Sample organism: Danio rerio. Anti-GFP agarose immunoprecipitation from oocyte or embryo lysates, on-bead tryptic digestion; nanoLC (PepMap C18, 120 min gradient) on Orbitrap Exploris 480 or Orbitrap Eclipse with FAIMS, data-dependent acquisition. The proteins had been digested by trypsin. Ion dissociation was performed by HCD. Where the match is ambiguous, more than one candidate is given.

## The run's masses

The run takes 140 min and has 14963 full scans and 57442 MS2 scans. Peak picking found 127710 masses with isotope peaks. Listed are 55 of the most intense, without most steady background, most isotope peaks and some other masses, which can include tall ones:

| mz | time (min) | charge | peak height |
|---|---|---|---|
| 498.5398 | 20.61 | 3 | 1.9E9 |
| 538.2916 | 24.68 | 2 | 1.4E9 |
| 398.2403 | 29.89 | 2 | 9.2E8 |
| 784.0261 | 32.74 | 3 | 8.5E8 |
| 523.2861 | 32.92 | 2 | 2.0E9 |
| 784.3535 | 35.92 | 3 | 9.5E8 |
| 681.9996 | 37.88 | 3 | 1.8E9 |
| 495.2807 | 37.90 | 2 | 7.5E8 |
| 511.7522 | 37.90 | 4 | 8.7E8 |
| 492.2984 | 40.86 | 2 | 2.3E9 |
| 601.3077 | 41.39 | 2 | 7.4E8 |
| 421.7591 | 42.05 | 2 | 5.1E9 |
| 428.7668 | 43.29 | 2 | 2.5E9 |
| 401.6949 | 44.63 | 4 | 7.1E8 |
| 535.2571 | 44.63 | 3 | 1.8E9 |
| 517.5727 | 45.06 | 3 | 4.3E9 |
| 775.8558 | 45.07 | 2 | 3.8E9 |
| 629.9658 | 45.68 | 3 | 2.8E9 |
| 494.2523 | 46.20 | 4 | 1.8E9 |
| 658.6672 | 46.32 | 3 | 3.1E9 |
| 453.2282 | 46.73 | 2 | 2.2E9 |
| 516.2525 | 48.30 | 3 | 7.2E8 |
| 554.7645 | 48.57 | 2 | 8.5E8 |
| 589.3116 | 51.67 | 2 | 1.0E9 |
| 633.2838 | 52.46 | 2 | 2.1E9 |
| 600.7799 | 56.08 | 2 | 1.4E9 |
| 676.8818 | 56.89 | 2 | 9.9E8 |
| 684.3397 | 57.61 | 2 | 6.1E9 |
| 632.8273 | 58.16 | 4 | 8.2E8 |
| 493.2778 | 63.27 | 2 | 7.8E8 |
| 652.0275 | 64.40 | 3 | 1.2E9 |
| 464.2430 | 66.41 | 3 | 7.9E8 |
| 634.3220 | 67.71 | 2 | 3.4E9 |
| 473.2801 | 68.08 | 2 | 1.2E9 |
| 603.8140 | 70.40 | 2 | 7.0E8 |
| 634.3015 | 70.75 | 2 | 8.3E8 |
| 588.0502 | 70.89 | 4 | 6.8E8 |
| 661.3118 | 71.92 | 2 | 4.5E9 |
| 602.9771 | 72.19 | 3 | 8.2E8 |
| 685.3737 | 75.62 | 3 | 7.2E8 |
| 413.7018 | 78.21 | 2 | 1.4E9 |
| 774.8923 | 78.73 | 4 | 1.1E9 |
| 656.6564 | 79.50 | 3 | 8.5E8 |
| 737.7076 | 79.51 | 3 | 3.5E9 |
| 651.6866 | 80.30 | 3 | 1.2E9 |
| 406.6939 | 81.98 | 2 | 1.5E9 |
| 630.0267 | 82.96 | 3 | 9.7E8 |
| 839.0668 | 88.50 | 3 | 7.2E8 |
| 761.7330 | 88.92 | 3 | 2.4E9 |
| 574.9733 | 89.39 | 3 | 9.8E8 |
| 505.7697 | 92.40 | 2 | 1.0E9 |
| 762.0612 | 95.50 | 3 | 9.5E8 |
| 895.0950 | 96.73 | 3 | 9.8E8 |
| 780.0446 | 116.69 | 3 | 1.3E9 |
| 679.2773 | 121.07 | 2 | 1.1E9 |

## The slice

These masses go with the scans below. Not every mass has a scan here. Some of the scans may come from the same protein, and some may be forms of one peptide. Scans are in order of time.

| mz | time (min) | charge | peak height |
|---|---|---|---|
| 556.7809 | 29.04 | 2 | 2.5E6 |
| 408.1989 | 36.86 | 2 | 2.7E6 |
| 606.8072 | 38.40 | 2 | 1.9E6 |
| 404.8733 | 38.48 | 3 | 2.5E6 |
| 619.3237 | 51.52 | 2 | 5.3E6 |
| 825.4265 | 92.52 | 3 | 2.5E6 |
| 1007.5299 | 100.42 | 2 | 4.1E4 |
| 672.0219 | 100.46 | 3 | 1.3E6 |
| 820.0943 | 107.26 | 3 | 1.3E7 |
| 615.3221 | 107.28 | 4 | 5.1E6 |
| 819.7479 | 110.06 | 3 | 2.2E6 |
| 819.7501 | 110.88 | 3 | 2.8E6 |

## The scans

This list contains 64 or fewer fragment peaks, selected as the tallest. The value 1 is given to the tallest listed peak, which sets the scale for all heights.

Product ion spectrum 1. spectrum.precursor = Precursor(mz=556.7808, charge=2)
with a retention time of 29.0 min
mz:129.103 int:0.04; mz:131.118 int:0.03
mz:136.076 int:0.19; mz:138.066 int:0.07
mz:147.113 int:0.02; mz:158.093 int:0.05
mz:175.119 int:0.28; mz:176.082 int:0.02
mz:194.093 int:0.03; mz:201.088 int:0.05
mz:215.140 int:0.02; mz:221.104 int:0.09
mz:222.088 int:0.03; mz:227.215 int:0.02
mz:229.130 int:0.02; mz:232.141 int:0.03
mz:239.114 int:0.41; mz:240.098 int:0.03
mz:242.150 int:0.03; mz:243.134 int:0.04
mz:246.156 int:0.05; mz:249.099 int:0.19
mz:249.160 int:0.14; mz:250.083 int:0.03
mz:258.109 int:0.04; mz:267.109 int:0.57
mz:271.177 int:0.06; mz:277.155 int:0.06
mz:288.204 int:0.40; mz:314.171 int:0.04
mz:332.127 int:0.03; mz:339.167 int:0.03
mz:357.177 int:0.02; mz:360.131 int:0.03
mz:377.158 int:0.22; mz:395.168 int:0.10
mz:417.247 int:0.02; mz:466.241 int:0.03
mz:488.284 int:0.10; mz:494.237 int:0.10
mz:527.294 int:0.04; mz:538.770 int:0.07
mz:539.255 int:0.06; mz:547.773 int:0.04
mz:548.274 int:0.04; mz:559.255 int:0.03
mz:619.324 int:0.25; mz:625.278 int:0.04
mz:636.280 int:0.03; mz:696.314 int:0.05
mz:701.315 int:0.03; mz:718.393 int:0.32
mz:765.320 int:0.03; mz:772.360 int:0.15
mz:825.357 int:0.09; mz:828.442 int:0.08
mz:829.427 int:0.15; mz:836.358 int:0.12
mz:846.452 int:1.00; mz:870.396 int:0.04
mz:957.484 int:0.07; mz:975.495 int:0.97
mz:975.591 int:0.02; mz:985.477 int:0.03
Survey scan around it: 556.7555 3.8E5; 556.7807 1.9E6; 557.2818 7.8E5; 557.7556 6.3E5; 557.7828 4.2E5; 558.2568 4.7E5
Match: HEQVMAEIR 0.99
Source protein: Myosin-9 isoform X1 (myh9b, A0AC58J082)
Assignments: y1-NH3+ 158.093 | y1+ 175.119 | int(AE) 201.088 | int(EI-CO) 215.140 | a2+ 239.114 | int(EQ-H2O) 240.098 | int(EI) 243.134 | b2-H2O+ 249.099 | int(EQ) 258.109 | b2+ 267.109 | y2-NH3+ 271.177 | y2+ 288.204 | int(AEI) 314.171 | int(MAE) 332.127 | int(EQV-H2O) 339.167 | int(EQV) 357.177 | b3-H2O+ 377.158 | b3+ 395.168 | y3+ 417.247 | a4+ 466.241 | y4+ 488.284 | b4+ 494.237 | precursor-H2O++ 547.773 | precursor-H2O++ 13C 548.274 | y5+ 619.324 | b5+ 625.278 | b6+ 696.314 | y6+ 718.393 | b7+ 825.357 | y7-H2O+ 828.442 | y7-NH3+ 829.427 | y7+ 846.452 | y8-H2O+ 957.484 | y8+ 975.495

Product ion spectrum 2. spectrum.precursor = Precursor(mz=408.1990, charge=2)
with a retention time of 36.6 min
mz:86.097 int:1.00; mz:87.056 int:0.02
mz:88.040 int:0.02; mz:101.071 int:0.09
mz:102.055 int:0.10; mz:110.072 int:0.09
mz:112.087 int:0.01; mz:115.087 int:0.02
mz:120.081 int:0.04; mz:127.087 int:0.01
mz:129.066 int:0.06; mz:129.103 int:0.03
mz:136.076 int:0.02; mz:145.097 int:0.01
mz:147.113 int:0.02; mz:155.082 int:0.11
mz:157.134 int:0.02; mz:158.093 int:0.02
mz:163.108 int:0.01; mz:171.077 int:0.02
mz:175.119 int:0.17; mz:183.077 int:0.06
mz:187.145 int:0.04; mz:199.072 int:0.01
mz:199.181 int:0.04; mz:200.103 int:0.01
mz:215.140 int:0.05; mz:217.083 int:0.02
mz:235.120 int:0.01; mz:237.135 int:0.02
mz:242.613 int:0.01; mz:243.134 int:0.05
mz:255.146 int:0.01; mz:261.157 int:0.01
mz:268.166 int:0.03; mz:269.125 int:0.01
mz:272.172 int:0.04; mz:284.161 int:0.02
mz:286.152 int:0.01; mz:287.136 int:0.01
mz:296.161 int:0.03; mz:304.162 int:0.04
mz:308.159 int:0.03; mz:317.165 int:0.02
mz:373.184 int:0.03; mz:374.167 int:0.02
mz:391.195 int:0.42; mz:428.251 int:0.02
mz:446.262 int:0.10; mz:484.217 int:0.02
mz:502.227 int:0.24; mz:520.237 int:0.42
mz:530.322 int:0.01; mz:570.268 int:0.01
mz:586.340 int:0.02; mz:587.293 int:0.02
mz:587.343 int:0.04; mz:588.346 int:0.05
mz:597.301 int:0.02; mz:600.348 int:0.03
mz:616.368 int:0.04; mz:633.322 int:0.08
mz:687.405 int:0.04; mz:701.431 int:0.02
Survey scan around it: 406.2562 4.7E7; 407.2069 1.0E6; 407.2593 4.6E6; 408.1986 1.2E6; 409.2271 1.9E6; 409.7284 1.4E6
Match: [-17.0265]-QALESER 0.90
Source protein: Myosin-9 isoform X1 (myh9b, A0AC58J082)
Assignments: L/I immonium 86.097 | Q immonium 101.071 | E immonium 102.055 | R-NH3 immonium 112.087 | a2+ 155.082 | y1-NH3+ 158.093 | y1+ 175.119 | b2+ 183.077 | int(ES-H2O) 199.072 | int(LE-CO) 215.140 | int(ES) 217.083 | int(LE) 243.134 | a3+ 268.166 | y2-H2O+ 286.152 | y2-NH3+ 287.136 | b3+ 296.161 | y2+ 304.162 | y5-H2O++ 308.159 | y5++ 317.165 | y3-H2O+ 373.184 | y3-NH3+ 374.167 | y3+ 391.195 | y4-H2O+ 502.227 | y4+ 520.237 | y5+ 633.322

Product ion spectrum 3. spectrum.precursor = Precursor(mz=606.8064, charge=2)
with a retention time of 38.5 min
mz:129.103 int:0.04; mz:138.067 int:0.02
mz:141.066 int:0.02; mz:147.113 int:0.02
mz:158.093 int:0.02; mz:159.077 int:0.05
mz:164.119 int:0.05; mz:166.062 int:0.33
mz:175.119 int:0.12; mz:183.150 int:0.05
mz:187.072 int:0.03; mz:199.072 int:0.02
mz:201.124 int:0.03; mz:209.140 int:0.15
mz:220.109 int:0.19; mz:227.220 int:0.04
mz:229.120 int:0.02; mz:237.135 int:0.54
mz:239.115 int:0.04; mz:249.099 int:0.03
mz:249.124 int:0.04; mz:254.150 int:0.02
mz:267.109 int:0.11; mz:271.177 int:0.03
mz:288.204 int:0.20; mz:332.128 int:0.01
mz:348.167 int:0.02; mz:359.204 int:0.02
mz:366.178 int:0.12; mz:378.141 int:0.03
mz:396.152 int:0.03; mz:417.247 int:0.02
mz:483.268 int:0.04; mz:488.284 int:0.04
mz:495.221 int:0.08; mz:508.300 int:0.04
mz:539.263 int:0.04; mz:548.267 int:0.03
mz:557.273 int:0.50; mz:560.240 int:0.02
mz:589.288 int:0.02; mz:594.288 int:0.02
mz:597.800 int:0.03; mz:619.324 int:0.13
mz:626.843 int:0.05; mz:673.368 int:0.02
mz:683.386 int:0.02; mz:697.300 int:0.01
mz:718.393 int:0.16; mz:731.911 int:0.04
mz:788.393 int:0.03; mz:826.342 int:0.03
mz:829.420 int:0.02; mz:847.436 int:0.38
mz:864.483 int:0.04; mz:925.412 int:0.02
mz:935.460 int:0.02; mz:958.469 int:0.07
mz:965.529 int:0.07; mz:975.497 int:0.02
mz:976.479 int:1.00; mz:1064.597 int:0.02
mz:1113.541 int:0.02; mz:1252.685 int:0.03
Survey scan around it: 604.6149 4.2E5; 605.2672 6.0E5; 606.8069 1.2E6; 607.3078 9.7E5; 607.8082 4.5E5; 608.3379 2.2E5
Compared with scan 1, this peptide measures about 100.05 Da heavier. The peaks in common include that scan's y1+, y2+, y3+, y4+, y5+ and y6+. Shifted by that mass: scan 1's b3+ to 495.221 (b4+ here), b4+ to 594.288 (b5+ here), b7+ to 925.412 (b8+ here).
Match: VHEQ[+0.9840]VMAEIR 0.99
Source protein: Myosin-9 isoform X1 (myh9b, A0AC58J082)
Assignments: y1-NH3+ 158.093 | y1+ 175.119 | int(Q[+0.9840]V-CO) 201.124 | a2+ 209.140 | int(Q[+0.9840]V) 229.120 | b2+ 237.135 | int(HE-CO) 239.115 | int(HE-H2O) 249.099 | int(HE) 267.109 | y2-NH3+ 271.177 | y2+ 288.204 | int(MAE) 332.128 | b3-H2O+ 348.167 | b3+ 366.178 | int(HEQ[+0.9840]-H2O) 378.141 | int(HEQ[+0.9840]) 396.152 | y3+ 417.247 | y4+ 488.284 | b4+ 495.221 | y9-H2O++ 548.267 | y9++ 557.273 | b5+ 594.288 | precursor-H2O++ 597.800 | y5+ 619.324 | y6+ 718.393 | y7-H2O+ 829.420 | y7+ 847.436 | b8+ 925.412 | y8-H2O+ 958.469 | y8+ 976.479 | y9+ 1113.541

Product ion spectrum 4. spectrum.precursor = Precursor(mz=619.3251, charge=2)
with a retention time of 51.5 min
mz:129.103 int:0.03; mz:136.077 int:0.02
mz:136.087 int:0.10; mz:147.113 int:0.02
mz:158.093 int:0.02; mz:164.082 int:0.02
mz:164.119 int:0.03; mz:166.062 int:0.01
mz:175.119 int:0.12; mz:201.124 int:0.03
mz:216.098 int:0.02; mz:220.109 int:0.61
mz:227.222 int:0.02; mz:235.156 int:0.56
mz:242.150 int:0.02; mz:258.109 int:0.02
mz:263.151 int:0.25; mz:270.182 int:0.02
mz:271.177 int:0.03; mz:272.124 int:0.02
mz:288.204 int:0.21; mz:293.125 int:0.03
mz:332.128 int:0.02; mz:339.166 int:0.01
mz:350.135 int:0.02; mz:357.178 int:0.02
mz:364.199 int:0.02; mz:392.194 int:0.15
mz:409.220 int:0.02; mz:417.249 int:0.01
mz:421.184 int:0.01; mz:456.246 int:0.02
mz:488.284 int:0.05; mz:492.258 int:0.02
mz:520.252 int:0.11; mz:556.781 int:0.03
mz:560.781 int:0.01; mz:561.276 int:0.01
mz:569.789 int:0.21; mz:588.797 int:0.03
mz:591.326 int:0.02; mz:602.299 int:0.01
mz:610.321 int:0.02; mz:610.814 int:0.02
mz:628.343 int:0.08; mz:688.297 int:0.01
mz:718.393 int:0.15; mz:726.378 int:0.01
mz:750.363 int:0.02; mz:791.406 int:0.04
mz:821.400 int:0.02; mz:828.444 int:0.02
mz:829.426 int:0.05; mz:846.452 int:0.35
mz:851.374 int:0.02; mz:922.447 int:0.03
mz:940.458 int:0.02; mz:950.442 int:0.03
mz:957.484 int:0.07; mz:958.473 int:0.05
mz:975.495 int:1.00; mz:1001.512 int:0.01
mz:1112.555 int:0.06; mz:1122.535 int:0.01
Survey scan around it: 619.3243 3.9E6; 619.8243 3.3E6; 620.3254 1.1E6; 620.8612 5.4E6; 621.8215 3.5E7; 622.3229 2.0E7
Relative to scan 3, this peptide measures about 25.04 Da heavier. Shared peaks include that scan's y1+, y2+, y3+, y4+ and y6+. Moved by the same mass: that scan's b4+ to 520.252, b8+ to 950.442.
Match: [+26.0157]-VHEQVMAEIR 0.90
Source protein: Myosin-9 isoform X1 (myh9b, A0AC58J082)
Assignments: y1-NH3+ 158.093 | y1+ 175.119 | a2+ 235.156 | int(EQ) 258.109 | b2+ 263.151 | y2-NH3+ 271.177 | y2+ 288.204 | int(MAE) 332.128 | int(EQV-H2O) 339.166 | int(EQV) 357.178 | a3+ 364.199 | b3+ 392.194 | y3+ 417.249 | y4+ 488.284 | a4+ 492.258 | b4+ 520.252 | y9++ 556.781 | b5-NH3+ 602.299 | precursor-H2O++ 610.321 | precursor-NH3++ 610.814 | y6+ 718.393 | b6+ 750.363 | b7+ 821.400 | y7-H2O+ 828.444 | y7-NH3+ 829.426 | y7+ 846.452 | a8+ 922.447 | b8+ 950.442 | y8-H2O+ 957.484 | y8-NH3+ 958.473 | y8+ 975.495 | y9+ 1112.555

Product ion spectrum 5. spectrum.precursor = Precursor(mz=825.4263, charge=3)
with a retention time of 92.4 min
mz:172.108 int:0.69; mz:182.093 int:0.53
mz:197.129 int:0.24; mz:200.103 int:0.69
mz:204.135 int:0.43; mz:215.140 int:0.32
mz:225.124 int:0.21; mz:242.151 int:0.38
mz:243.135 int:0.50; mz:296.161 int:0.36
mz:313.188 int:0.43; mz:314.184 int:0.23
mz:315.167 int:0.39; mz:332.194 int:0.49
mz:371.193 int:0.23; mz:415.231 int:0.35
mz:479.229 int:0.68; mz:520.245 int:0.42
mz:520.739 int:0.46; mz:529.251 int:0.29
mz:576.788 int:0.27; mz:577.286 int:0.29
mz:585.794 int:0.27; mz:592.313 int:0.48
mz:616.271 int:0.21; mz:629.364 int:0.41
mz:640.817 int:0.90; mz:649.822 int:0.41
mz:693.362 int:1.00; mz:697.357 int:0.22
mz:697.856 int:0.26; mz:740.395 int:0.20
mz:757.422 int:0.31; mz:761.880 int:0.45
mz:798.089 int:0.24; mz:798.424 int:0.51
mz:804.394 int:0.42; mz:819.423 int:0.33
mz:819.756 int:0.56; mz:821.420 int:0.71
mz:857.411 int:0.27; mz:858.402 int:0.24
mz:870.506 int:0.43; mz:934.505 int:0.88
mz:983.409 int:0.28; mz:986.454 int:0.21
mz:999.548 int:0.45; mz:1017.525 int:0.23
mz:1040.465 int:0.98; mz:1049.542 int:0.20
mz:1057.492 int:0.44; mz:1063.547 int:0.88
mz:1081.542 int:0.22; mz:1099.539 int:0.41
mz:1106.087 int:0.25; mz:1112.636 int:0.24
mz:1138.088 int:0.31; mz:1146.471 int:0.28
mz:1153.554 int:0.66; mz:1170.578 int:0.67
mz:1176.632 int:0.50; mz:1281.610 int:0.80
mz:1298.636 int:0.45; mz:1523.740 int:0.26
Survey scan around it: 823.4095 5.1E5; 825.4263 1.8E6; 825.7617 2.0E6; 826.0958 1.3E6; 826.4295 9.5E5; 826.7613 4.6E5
Match: QALESERNELQIELQTLM[+15.9949]QGK 0.99
Source protein: Myosin-9 isoform X1 (myh9b, A0AC58J082)
Assignments: a2+ 172.108 | b2-H2O+ 182.093 | int(TL-H2O) 197.129 | b2+ 200.103 | y2+ 204.135 | int(TL) 215.140 | int(LE-H2O) 225.124 | int(LQ) 242.151 | int(LE) 243.135 | b3-NH3+ 296.161 | b3+ 313.188 | y3-H2O+ 314.184 | y3-NH3+ 315.167 | y3+ 332.194 | int(ELQ) 371.193 | y4-CH4SO+ 415.231 | y4+ 479.229 | b9-H2O++ 520.245 | b9-NH3++ 520.739 | b9++ 529.251 | b10-H2O++ 576.788 | b10-H2O++ 13C 577.286 | b10++ 585.794 | y5+ 592.313 | y6-CH4SO+ 629.364 | b11-H2O++ 640.817 | b11++ 649.822 | y6+ 693.362 | b12-H2O++ 697.357 | b12-NH3++ 697.856 | y7-CH4SO+ 757.422 | b13-H2O++ 761.880 | y7-NH3+ 804.394 | precursor-H2O+++ 819.423 | precursor-NH3+++ 819.756 | y7+ 821.420 | y8-CH4SO+ 870.506 | y8+ 934.505 | y9-CH4SO+ 999.548 | b9-NH3+ 1040.465 | y18-CH4SO++ 1049.542 | b9+ 1057.492 | y9+ 1063.547 | y18++ 1081.542 | y19-CH4SO++ 1106.087 | y10-CH4SO+ 1112.636 | y19++ 1138.088 | b10-NH3+ 1153.554 | b10+ 1170.578 | y10+ 1176.632 | b11-NH3+ 1281.610 | b11+ 1298.636 | b13-NH3+ 1523.740

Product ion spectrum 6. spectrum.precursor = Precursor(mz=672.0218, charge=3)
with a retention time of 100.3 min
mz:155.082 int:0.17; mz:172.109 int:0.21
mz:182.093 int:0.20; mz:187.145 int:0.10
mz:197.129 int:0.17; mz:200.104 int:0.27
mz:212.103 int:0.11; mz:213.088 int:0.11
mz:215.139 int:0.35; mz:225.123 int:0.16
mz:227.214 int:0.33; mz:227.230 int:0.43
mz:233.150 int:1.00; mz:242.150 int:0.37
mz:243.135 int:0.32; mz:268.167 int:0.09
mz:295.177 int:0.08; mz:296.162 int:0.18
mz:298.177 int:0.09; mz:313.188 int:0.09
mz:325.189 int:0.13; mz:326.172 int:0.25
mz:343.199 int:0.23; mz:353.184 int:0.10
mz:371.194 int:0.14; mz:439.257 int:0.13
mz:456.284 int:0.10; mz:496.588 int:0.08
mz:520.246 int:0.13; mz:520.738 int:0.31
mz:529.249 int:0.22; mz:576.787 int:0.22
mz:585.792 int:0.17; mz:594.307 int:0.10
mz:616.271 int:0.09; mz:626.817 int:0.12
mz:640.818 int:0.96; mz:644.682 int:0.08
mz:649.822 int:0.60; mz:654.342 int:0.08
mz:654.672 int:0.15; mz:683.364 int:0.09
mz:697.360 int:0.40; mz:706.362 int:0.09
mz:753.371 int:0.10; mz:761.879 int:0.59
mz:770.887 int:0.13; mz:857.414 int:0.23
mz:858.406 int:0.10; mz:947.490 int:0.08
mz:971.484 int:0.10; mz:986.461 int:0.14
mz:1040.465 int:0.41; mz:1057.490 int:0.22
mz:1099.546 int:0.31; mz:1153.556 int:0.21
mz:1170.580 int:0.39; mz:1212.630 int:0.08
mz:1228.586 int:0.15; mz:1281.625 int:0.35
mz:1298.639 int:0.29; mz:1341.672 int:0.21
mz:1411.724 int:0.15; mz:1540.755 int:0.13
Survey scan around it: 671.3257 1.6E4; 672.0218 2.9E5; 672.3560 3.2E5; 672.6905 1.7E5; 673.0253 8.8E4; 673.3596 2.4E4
Relative to scan 5, this peptide measures about 460.21 Da lighter. Recurring here: that scan's b2+, b3+, b9+, b9++, b10+, b10++, b11+ and b11++. Shifted by that mass: scan 5's y6+ to 233.150 (y2+ here).
Match: QALESERNELQIELQTL 0.99
Source protein: Myosin-9 isoform X1 (myh9b, A0AC58J082)
Assignments: a2+ 172.109 | b2-H2O+ 182.093 | b2+ 200.104 | y2-H2O+ 215.139 | int(LE-H2O) 225.123 | y2+ 233.150 | int(LQ) 242.150 | int(LE) 243.135 | b3-H2O+ 295.177 | b3-NH3+ 296.162 | b3+ 313.188 | y3-H2O+ 343.199 | int(ELQ-H2O) 353.184 | int(ELQ) 371.194 | y4-H2O+ 456.284 | b9-H2O++ 520.246 | b9-NH3++ 520.738 | b9++ 529.249 | b10-H2O++ 576.787 | b10++ 585.792 | b11-H2O++ 640.818 | b11++ 649.822 | b12-H2O++ 697.360 | b12++ 706.362 | b13-H2O++ 761.879 | b13++ 770.887 | b9-NH3+ 1040.465 | b9+ 1057.490 | b10-NH3+ 1153.556 | b10+ 1170.580 | b11-NH3+ 1281.625 | b11+ 1298.639 | b12+ 1411.724 | b13+ 1540.755

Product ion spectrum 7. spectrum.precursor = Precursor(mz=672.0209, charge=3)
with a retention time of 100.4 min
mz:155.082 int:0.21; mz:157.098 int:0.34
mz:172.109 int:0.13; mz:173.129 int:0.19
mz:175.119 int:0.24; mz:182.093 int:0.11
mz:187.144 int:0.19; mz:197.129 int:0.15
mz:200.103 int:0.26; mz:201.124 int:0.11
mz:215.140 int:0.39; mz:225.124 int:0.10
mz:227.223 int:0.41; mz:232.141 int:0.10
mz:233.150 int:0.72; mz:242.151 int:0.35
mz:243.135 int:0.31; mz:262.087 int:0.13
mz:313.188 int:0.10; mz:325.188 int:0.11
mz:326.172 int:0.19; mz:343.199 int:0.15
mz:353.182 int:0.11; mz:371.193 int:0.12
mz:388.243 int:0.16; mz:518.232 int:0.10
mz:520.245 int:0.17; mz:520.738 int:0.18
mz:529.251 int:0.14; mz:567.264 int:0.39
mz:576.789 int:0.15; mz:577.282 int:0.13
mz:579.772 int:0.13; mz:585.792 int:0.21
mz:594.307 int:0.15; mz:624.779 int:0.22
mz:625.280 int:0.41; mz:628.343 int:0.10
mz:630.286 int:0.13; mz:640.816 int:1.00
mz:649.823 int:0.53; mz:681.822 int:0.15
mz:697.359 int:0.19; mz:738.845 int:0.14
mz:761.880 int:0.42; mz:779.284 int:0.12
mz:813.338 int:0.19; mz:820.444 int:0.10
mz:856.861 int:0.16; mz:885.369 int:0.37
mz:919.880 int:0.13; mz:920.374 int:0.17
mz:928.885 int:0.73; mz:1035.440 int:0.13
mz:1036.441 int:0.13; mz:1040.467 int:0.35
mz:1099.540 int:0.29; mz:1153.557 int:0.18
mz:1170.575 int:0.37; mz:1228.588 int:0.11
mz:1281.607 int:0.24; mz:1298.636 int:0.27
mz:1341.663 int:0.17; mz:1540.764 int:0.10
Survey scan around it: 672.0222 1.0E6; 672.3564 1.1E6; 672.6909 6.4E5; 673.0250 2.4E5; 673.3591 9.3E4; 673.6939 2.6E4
The same precursor as scan 6 and at about the same time. The peaks in common include scan 6's b3+, b9++, b10+, b10++, b11+, b11++, b13+ and y2+.
Match: QALESERNELQIELQTL 0.90
Source protein: Myosin-9 isoform X1 (myh9b, A0AC58J082)
Assignments: a2+ 172.109 | b2-H2O+ 182.093 | b2+ 200.103 | y2-H2O+ 215.140 | int(LE-H2O) 225.124 | y2+ 233.150 | int(LQ) 242.151 | int(LE) 243.135 | b3+ 313.188 | y3-H2O+ 343.199 | int(ELQ-H2O) 353.182 | int(ELQ) 371.193 | b9-H2O++ 520.245 | b9-NH3++ 520.738 | b9++ 529.251 | b10-H2O++ 576.789 | b10-NH3++ 577.282 | b10++ 585.792 | b11-H2O++ 640.816 | b11++ 649.823 | b12-H2O++ 697.359 | b13-H2O++ 761.880 | b9-NH3+ 1040.467 | b10-NH3+ 1153.557 | b10+ 1170.575 | b11-NH3+ 1281.607 | b11+ 1298.636 | b13+ 1540.764

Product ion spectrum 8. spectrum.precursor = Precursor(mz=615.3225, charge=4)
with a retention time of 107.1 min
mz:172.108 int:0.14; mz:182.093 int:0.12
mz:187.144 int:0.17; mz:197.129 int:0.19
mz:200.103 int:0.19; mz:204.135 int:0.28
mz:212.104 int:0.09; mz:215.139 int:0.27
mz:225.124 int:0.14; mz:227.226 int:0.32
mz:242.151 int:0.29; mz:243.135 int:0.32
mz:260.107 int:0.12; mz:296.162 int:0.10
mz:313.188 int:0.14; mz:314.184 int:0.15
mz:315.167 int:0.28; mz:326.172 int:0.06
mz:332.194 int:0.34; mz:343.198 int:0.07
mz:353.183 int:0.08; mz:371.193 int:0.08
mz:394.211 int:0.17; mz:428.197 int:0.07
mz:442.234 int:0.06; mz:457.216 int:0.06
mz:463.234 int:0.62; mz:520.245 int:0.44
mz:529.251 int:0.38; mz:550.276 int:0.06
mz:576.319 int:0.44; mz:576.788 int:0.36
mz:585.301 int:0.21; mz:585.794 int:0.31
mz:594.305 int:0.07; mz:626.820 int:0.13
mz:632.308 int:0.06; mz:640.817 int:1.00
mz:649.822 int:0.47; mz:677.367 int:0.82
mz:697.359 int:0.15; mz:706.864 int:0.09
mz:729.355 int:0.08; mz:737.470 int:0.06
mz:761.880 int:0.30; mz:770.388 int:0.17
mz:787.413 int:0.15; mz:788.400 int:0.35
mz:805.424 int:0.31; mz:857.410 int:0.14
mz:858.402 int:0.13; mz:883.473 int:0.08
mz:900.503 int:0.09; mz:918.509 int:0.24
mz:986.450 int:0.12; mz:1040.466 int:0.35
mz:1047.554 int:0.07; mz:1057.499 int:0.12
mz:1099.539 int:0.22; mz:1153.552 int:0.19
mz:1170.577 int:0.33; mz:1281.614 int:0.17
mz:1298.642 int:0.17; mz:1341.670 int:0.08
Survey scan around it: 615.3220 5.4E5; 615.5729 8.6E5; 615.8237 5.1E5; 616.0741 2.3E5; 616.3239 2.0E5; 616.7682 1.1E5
Against scan 5, the neutral mass is about 16.00 Da lighter. Shared peaks include that scan's b9+, b9++, b10+, b10++, b11+, b11++, y2+ and y3+. Shifted by that mass: that scan's y4+ to 463.234, y5+ to 576.319, y6+ to 677.367, y7+ to 805.424, y8+ to 918.509.
Match: QALESERNELQIELQTLMQGK 0.99
Source protein: Myosin-9 isoform X1 (myh9b, A0AC58J082)
Assignments: a2+ 172.108 | b2-H2O+ 182.093 | int(TL-CO) 187.144 | int(TL-H2O) 197.129 | b2+ 200.103 | y2+ 204.135 | int(TL) 215.139 | int(LE-H2O) 225.124 | int(LQ) 242.151 | int(LE) 243.135 | int(MQ) 260.107 | b3-NH3+ 296.162 | b3+ 313.188 | y3-H2O+ 314.184 | y3-NH3+ 315.167 | y3+ 332.194 | int(LQT) 343.198 | int(ELQ-H2O) 353.183 | int(ELQ) 371.193 | y7-H2O++ 394.211 | b4+ 442.234 | y4+ 463.234 | b9-H2O++ 520.245 | b9++ 529.251 | y5+ 576.319 | b10-H2O++ 576.788 | b10++ 585.794 | b11-H2O++ 640.817 | b11++ 649.822 | y6+ 677.367 | b12-H2O++ 697.359 | b13-H2O++ 761.880 | y7-H2O+ 787.413 | y7-NH3+ 788.400 | y7+ 805.424 | y8-H2O+ 900.503 | y8+ 918.509 | b9-NH3+ 1040.466 | y9+ 1047.554 | b9+ 1057.499 | b10-NH3+ 1153.552 | b10+ 1170.577 | b11-NH3+ 1281.614 | b11+ 1298.642

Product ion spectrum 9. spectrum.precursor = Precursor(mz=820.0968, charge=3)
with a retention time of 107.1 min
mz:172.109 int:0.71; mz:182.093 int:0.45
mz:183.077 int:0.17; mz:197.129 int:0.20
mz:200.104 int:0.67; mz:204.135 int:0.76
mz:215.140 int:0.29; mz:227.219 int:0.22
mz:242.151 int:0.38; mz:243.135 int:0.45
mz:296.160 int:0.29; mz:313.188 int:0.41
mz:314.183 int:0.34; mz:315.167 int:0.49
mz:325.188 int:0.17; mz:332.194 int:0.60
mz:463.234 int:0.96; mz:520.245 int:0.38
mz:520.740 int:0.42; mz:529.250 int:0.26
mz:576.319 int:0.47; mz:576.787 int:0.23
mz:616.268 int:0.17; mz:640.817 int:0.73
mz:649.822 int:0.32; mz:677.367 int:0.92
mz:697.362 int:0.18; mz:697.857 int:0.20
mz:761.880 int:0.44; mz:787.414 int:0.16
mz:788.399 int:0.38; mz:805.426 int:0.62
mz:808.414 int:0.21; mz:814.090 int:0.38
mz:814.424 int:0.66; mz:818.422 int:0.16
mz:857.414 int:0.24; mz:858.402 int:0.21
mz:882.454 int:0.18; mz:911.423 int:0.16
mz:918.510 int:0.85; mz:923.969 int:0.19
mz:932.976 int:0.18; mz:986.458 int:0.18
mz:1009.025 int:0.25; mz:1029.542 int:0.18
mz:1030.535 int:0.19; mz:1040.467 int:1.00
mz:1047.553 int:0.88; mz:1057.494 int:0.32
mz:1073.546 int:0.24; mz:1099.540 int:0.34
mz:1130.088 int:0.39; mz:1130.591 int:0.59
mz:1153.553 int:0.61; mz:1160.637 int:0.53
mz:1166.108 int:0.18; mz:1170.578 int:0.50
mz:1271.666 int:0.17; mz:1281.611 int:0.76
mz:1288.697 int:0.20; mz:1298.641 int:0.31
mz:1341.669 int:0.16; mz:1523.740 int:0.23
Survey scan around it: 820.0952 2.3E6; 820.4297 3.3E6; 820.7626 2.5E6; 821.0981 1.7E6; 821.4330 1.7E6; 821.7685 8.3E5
The same neutral mass as scan 8, at another charge and at about the same time. The peaks in common include scan 8's y2+, y3+, y4+, y5+, y6+, y7+, y8+ and y9+.
Match: QALESERNELQIELQTLMQGK 0.99
Source protein: Myosin-9 isoform X1 (myh9b, A0AC58J082)
Assignments: a2+ 172.109 | b2-H2O+ 182.093 | b2-NH3+ 183.077 | int(TL-H2O) 197.129 | b2+ 200.104 | y2+ 204.135 | int(TL) 215.140 | int(LQ) 242.151 | int(LE) 243.135 | b3-NH3+ 296.160 | b3+ 313.188 | y3-H2O+ 314.183 | y3-NH3+ 315.167 | y3+ 332.194 | y4+ 463.234 | b9-H2O++ 520.245 | b9-NH3++ 520.740 | b9++ 529.250 | y5+ 576.319 | b10-H2O++ 576.787 | b11-H2O++ 640.817 | b11++ 649.822 | y6+ 677.367 | b12-H2O++ 697.362 | b12-NH3++ 697.857 | b13-H2O++ 761.880 | y7-H2O+ 787.414 | y7-NH3+ 788.399 | y7+ 805.426 | precursor-H2O+++ 814.090 | precursor-NH3+++ 814.424 | b14-H2O++ 818.422 | b15-H2O++ 882.454 | b8-NH3+ 911.423 | y8+ 918.510 | b16-H2O++ 932.976 | y17++ 1009.025 | y9-H2O+ 1029.542 | y9-NH3+ 1030.535 | b9-NH3+ 1040.467 | y9+ 1047.553 | b9+ 1057.494 | y18++ 1073.546 | y19++ 1130.088 | y19++ 13C 1130.591 | b10-NH3+ 1153.553 | y10+ 1160.637 | b10+ 1170.578 | y11-NH3+ 1271.666 | b11-NH3+ 1281.611 | y11+ 1288.697 | b11+ 1298.641 | b13-NH3+ 1523.740

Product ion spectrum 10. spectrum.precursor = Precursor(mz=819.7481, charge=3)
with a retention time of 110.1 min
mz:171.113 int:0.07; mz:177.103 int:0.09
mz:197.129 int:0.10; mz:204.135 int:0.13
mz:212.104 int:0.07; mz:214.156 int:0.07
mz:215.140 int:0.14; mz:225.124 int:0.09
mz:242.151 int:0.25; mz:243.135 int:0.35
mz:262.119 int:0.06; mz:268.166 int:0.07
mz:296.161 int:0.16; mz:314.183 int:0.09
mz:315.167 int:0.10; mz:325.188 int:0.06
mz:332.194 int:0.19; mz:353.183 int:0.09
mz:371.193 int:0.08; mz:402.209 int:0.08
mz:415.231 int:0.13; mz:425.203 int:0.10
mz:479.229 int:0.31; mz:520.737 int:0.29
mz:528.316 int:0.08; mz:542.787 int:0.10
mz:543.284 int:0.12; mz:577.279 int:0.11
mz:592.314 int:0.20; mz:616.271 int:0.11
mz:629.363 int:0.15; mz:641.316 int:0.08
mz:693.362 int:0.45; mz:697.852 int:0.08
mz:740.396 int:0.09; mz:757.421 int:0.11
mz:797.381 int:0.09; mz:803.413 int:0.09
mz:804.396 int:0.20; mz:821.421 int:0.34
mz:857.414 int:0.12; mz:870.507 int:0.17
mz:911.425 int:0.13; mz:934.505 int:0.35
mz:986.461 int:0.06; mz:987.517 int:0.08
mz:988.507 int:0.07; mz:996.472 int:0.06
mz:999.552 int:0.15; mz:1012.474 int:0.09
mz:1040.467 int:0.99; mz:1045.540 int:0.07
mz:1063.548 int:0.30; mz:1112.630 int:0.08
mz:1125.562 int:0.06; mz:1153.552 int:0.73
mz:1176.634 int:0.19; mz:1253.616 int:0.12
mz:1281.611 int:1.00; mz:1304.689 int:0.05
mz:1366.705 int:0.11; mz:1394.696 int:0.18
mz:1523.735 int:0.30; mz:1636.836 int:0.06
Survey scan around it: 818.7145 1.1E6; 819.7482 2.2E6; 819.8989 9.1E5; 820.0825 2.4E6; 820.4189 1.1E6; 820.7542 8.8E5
Compared with scan 5, this peptide measures about 17.03 Da lighter. Shared peaks include that scan's y3+, y4+, y5+, y6+, y7+, y8+, y9+ and y10+. Moved by the same mass, divided by the ion's charge: scan 5's b3+ to 296.161, b9+ to 1040.467, b9++ to 520.737, b10+ to 1153.552, b10++ to 577.279.
Match: [-17.0265]-QALESERNELQIELQTLM[+15.9949]QGK 0.99
Source protein: Myosin-9 isoform X1 (myh9b, A0AC58J082)
Assignments: int(TL-H2O) 197.129 | y2+ 204.135 | int(LQ-CO) 214.156 | int(TL) 215.140 | int(LE-H2O) 225.124 | int(LQ) 242.151 | int(LE) 243.135 | a3+ 268.166 | b3+ 296.161 | y3-H2O+ 314.183 | y3-NH3+ 315.167 | y3+ 332.194 | int(ELQ-H2O) 353.183 | int(ELQ) 371.193 | y7-H2O++ 402.209 | y4-CH4SO+ 415.231 | b4+ 425.203 | y4+ 479.229 | b9++ 520.737 | y5-CH4SO+ 528.316 | b10++ 577.279 | y5+ 592.314 | y6-CH4SO+ 629.363 | y6+ 693.362 | b12++ 697.852 | y7-CH4SO+ 757.421 | b7+ 797.381 | y7-H2O+ 803.413 | y7-NH3+ 804.396 | y7+ 821.421 | y8-CH4SO+ 870.507 | b8+ 911.425 | y8+ 934.505 | y9-CH4SO+ 999.552 | a9+ 1012.474 | b9+ 1040.467 | y9-H2O+ 1045.540 | y9+ 1063.548 | y10-CH4SO+ 1112.630 | a10+ 1125.562 | b10+ 1153.552 | y10+ 1176.634 | a11+ 1253.616 | b11+ 1281.611 | y11+ 1304.689 | a12+ 1366.705 | b12+ 1394.696 | b13+ 1523.735 | b14+ 1636.836

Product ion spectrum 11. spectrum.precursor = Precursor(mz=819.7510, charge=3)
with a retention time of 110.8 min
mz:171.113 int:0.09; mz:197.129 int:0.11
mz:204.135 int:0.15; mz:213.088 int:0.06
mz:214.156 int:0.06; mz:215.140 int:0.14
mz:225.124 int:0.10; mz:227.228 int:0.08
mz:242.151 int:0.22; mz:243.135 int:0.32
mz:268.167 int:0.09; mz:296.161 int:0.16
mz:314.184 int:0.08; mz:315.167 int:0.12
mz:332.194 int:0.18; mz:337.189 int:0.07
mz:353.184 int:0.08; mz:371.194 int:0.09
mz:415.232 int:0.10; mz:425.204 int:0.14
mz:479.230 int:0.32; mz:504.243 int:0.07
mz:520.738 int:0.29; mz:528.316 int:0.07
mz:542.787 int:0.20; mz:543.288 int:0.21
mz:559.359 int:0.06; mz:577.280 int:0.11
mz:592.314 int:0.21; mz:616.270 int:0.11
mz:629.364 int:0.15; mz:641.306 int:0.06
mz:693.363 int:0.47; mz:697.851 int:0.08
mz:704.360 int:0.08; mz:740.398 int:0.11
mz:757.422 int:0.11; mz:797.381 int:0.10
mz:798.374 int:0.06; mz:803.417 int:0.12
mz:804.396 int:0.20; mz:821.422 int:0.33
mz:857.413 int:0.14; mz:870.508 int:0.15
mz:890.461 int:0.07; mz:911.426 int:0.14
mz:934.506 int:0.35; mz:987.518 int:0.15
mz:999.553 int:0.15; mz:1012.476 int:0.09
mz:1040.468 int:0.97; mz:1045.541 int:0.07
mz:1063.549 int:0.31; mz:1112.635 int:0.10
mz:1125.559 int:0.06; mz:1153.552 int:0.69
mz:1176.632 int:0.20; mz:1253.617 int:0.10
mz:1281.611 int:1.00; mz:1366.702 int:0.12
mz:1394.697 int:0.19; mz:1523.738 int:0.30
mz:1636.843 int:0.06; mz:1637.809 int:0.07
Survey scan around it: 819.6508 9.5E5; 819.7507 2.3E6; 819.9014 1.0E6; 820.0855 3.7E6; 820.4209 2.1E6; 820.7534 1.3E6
Same precursor as scan 10. Shared peaks include scan 10's y3+, y4+, y5+, y6+, y7+, y8+, y9+ and y10+.
Match: [-17.0265]-QALESERNELQIELQTLM[+15.9949]QGK 0.99
Source protein: Myosin-9 isoform X1 (myh9b, A0AC58J082)
Assignments: int(TL-H2O) 197.129 | y2+ 204.135 | int(LQ-CO) 214.156 | int(TL) 215.140 | int(LE-H2O) 225.124 | int(LQ) 242.151 | int(LE) 243.135 | a3+ 268.167 | b3+ 296.161 | y3-H2O+ 314.184 | y3-NH3+ 315.167 | y3+ 332.194 | int(ELQ-H2O) 353.184 | int(ELQ) 371.194 | y4-CH4SO+ 415.232 | b4+ 425.204 | y4+ 479.230 | b9++ 520.738 | y5-CH4SO+ 528.316 | b10++ 577.280 | y5+ 592.314 | y6-CH4SO+ 629.364 | b11++ 641.306 | y6+ 693.363 | b12++ 697.851 | y7-CH4SO+ 757.422 | b7+ 797.381 | y7-H2O+ 803.417 | y7-NH3+ 804.396 | y7+ 821.422 | y8-CH4SO+ 870.508 | b8+ 911.426 | y8+ 934.506 | y9-CH4SO+ 999.553 | a9+ 1012.476 | b9+ 1040.468 | y9-H2O+ 1045.541 | y9+ 1063.549 | y10-CH4SO+ 1112.635 | a10+ 1125.559 | b10+ 1153.552 | y10+ 1176.632 | a11+ 1253.617 | b11+ 1281.611 | a12+ 1366.702 | b12+ 1394.697 | b13+ 1523.738

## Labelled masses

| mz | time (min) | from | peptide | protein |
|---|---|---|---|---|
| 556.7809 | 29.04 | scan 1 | HEQVMAEIR | myh9b |
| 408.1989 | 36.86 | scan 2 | [-17.0265]-QALESER | myh9b |
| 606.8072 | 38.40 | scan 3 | VHEQ[+0.9840]VMAEIR | myh9b |
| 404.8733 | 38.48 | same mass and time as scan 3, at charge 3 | VHEQ[+0.9840]VMAEIR | myh9b |
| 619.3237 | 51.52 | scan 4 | [+26.0157]-VHEQVMAEIR | myh9b |
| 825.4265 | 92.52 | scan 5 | QALESERNELQIELQTLM[+15.9949]QGK | myh9b |
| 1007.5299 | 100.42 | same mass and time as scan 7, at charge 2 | QALESERNELQIELQTL | myh9b |
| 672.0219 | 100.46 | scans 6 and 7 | QALESERNELQIELQTL | myh9b |
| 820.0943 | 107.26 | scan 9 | QALESERNELQIELQTLMQGK | myh9b |
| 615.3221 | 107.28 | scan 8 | QALESERNELQIELQTLMQGK | myh9b |
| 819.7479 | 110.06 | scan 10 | [-17.0265]-QALESERNELQIELQTLM[+15.9949]QGK | myh9b |
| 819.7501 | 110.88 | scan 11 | [-17.0265]-QALESERNELQIELQTLM[+15.9949]QGK | myh9b |

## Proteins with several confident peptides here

- Scans 1, 2, 3, 4, 5, 6, 7, 8, 9, 10 and 11: 5 peptides of Myosin-9 isoform X1 (myh9b, A0AC58J082). These scans cover residues 1185-1194 and 1223-1243 of its 1960 residues.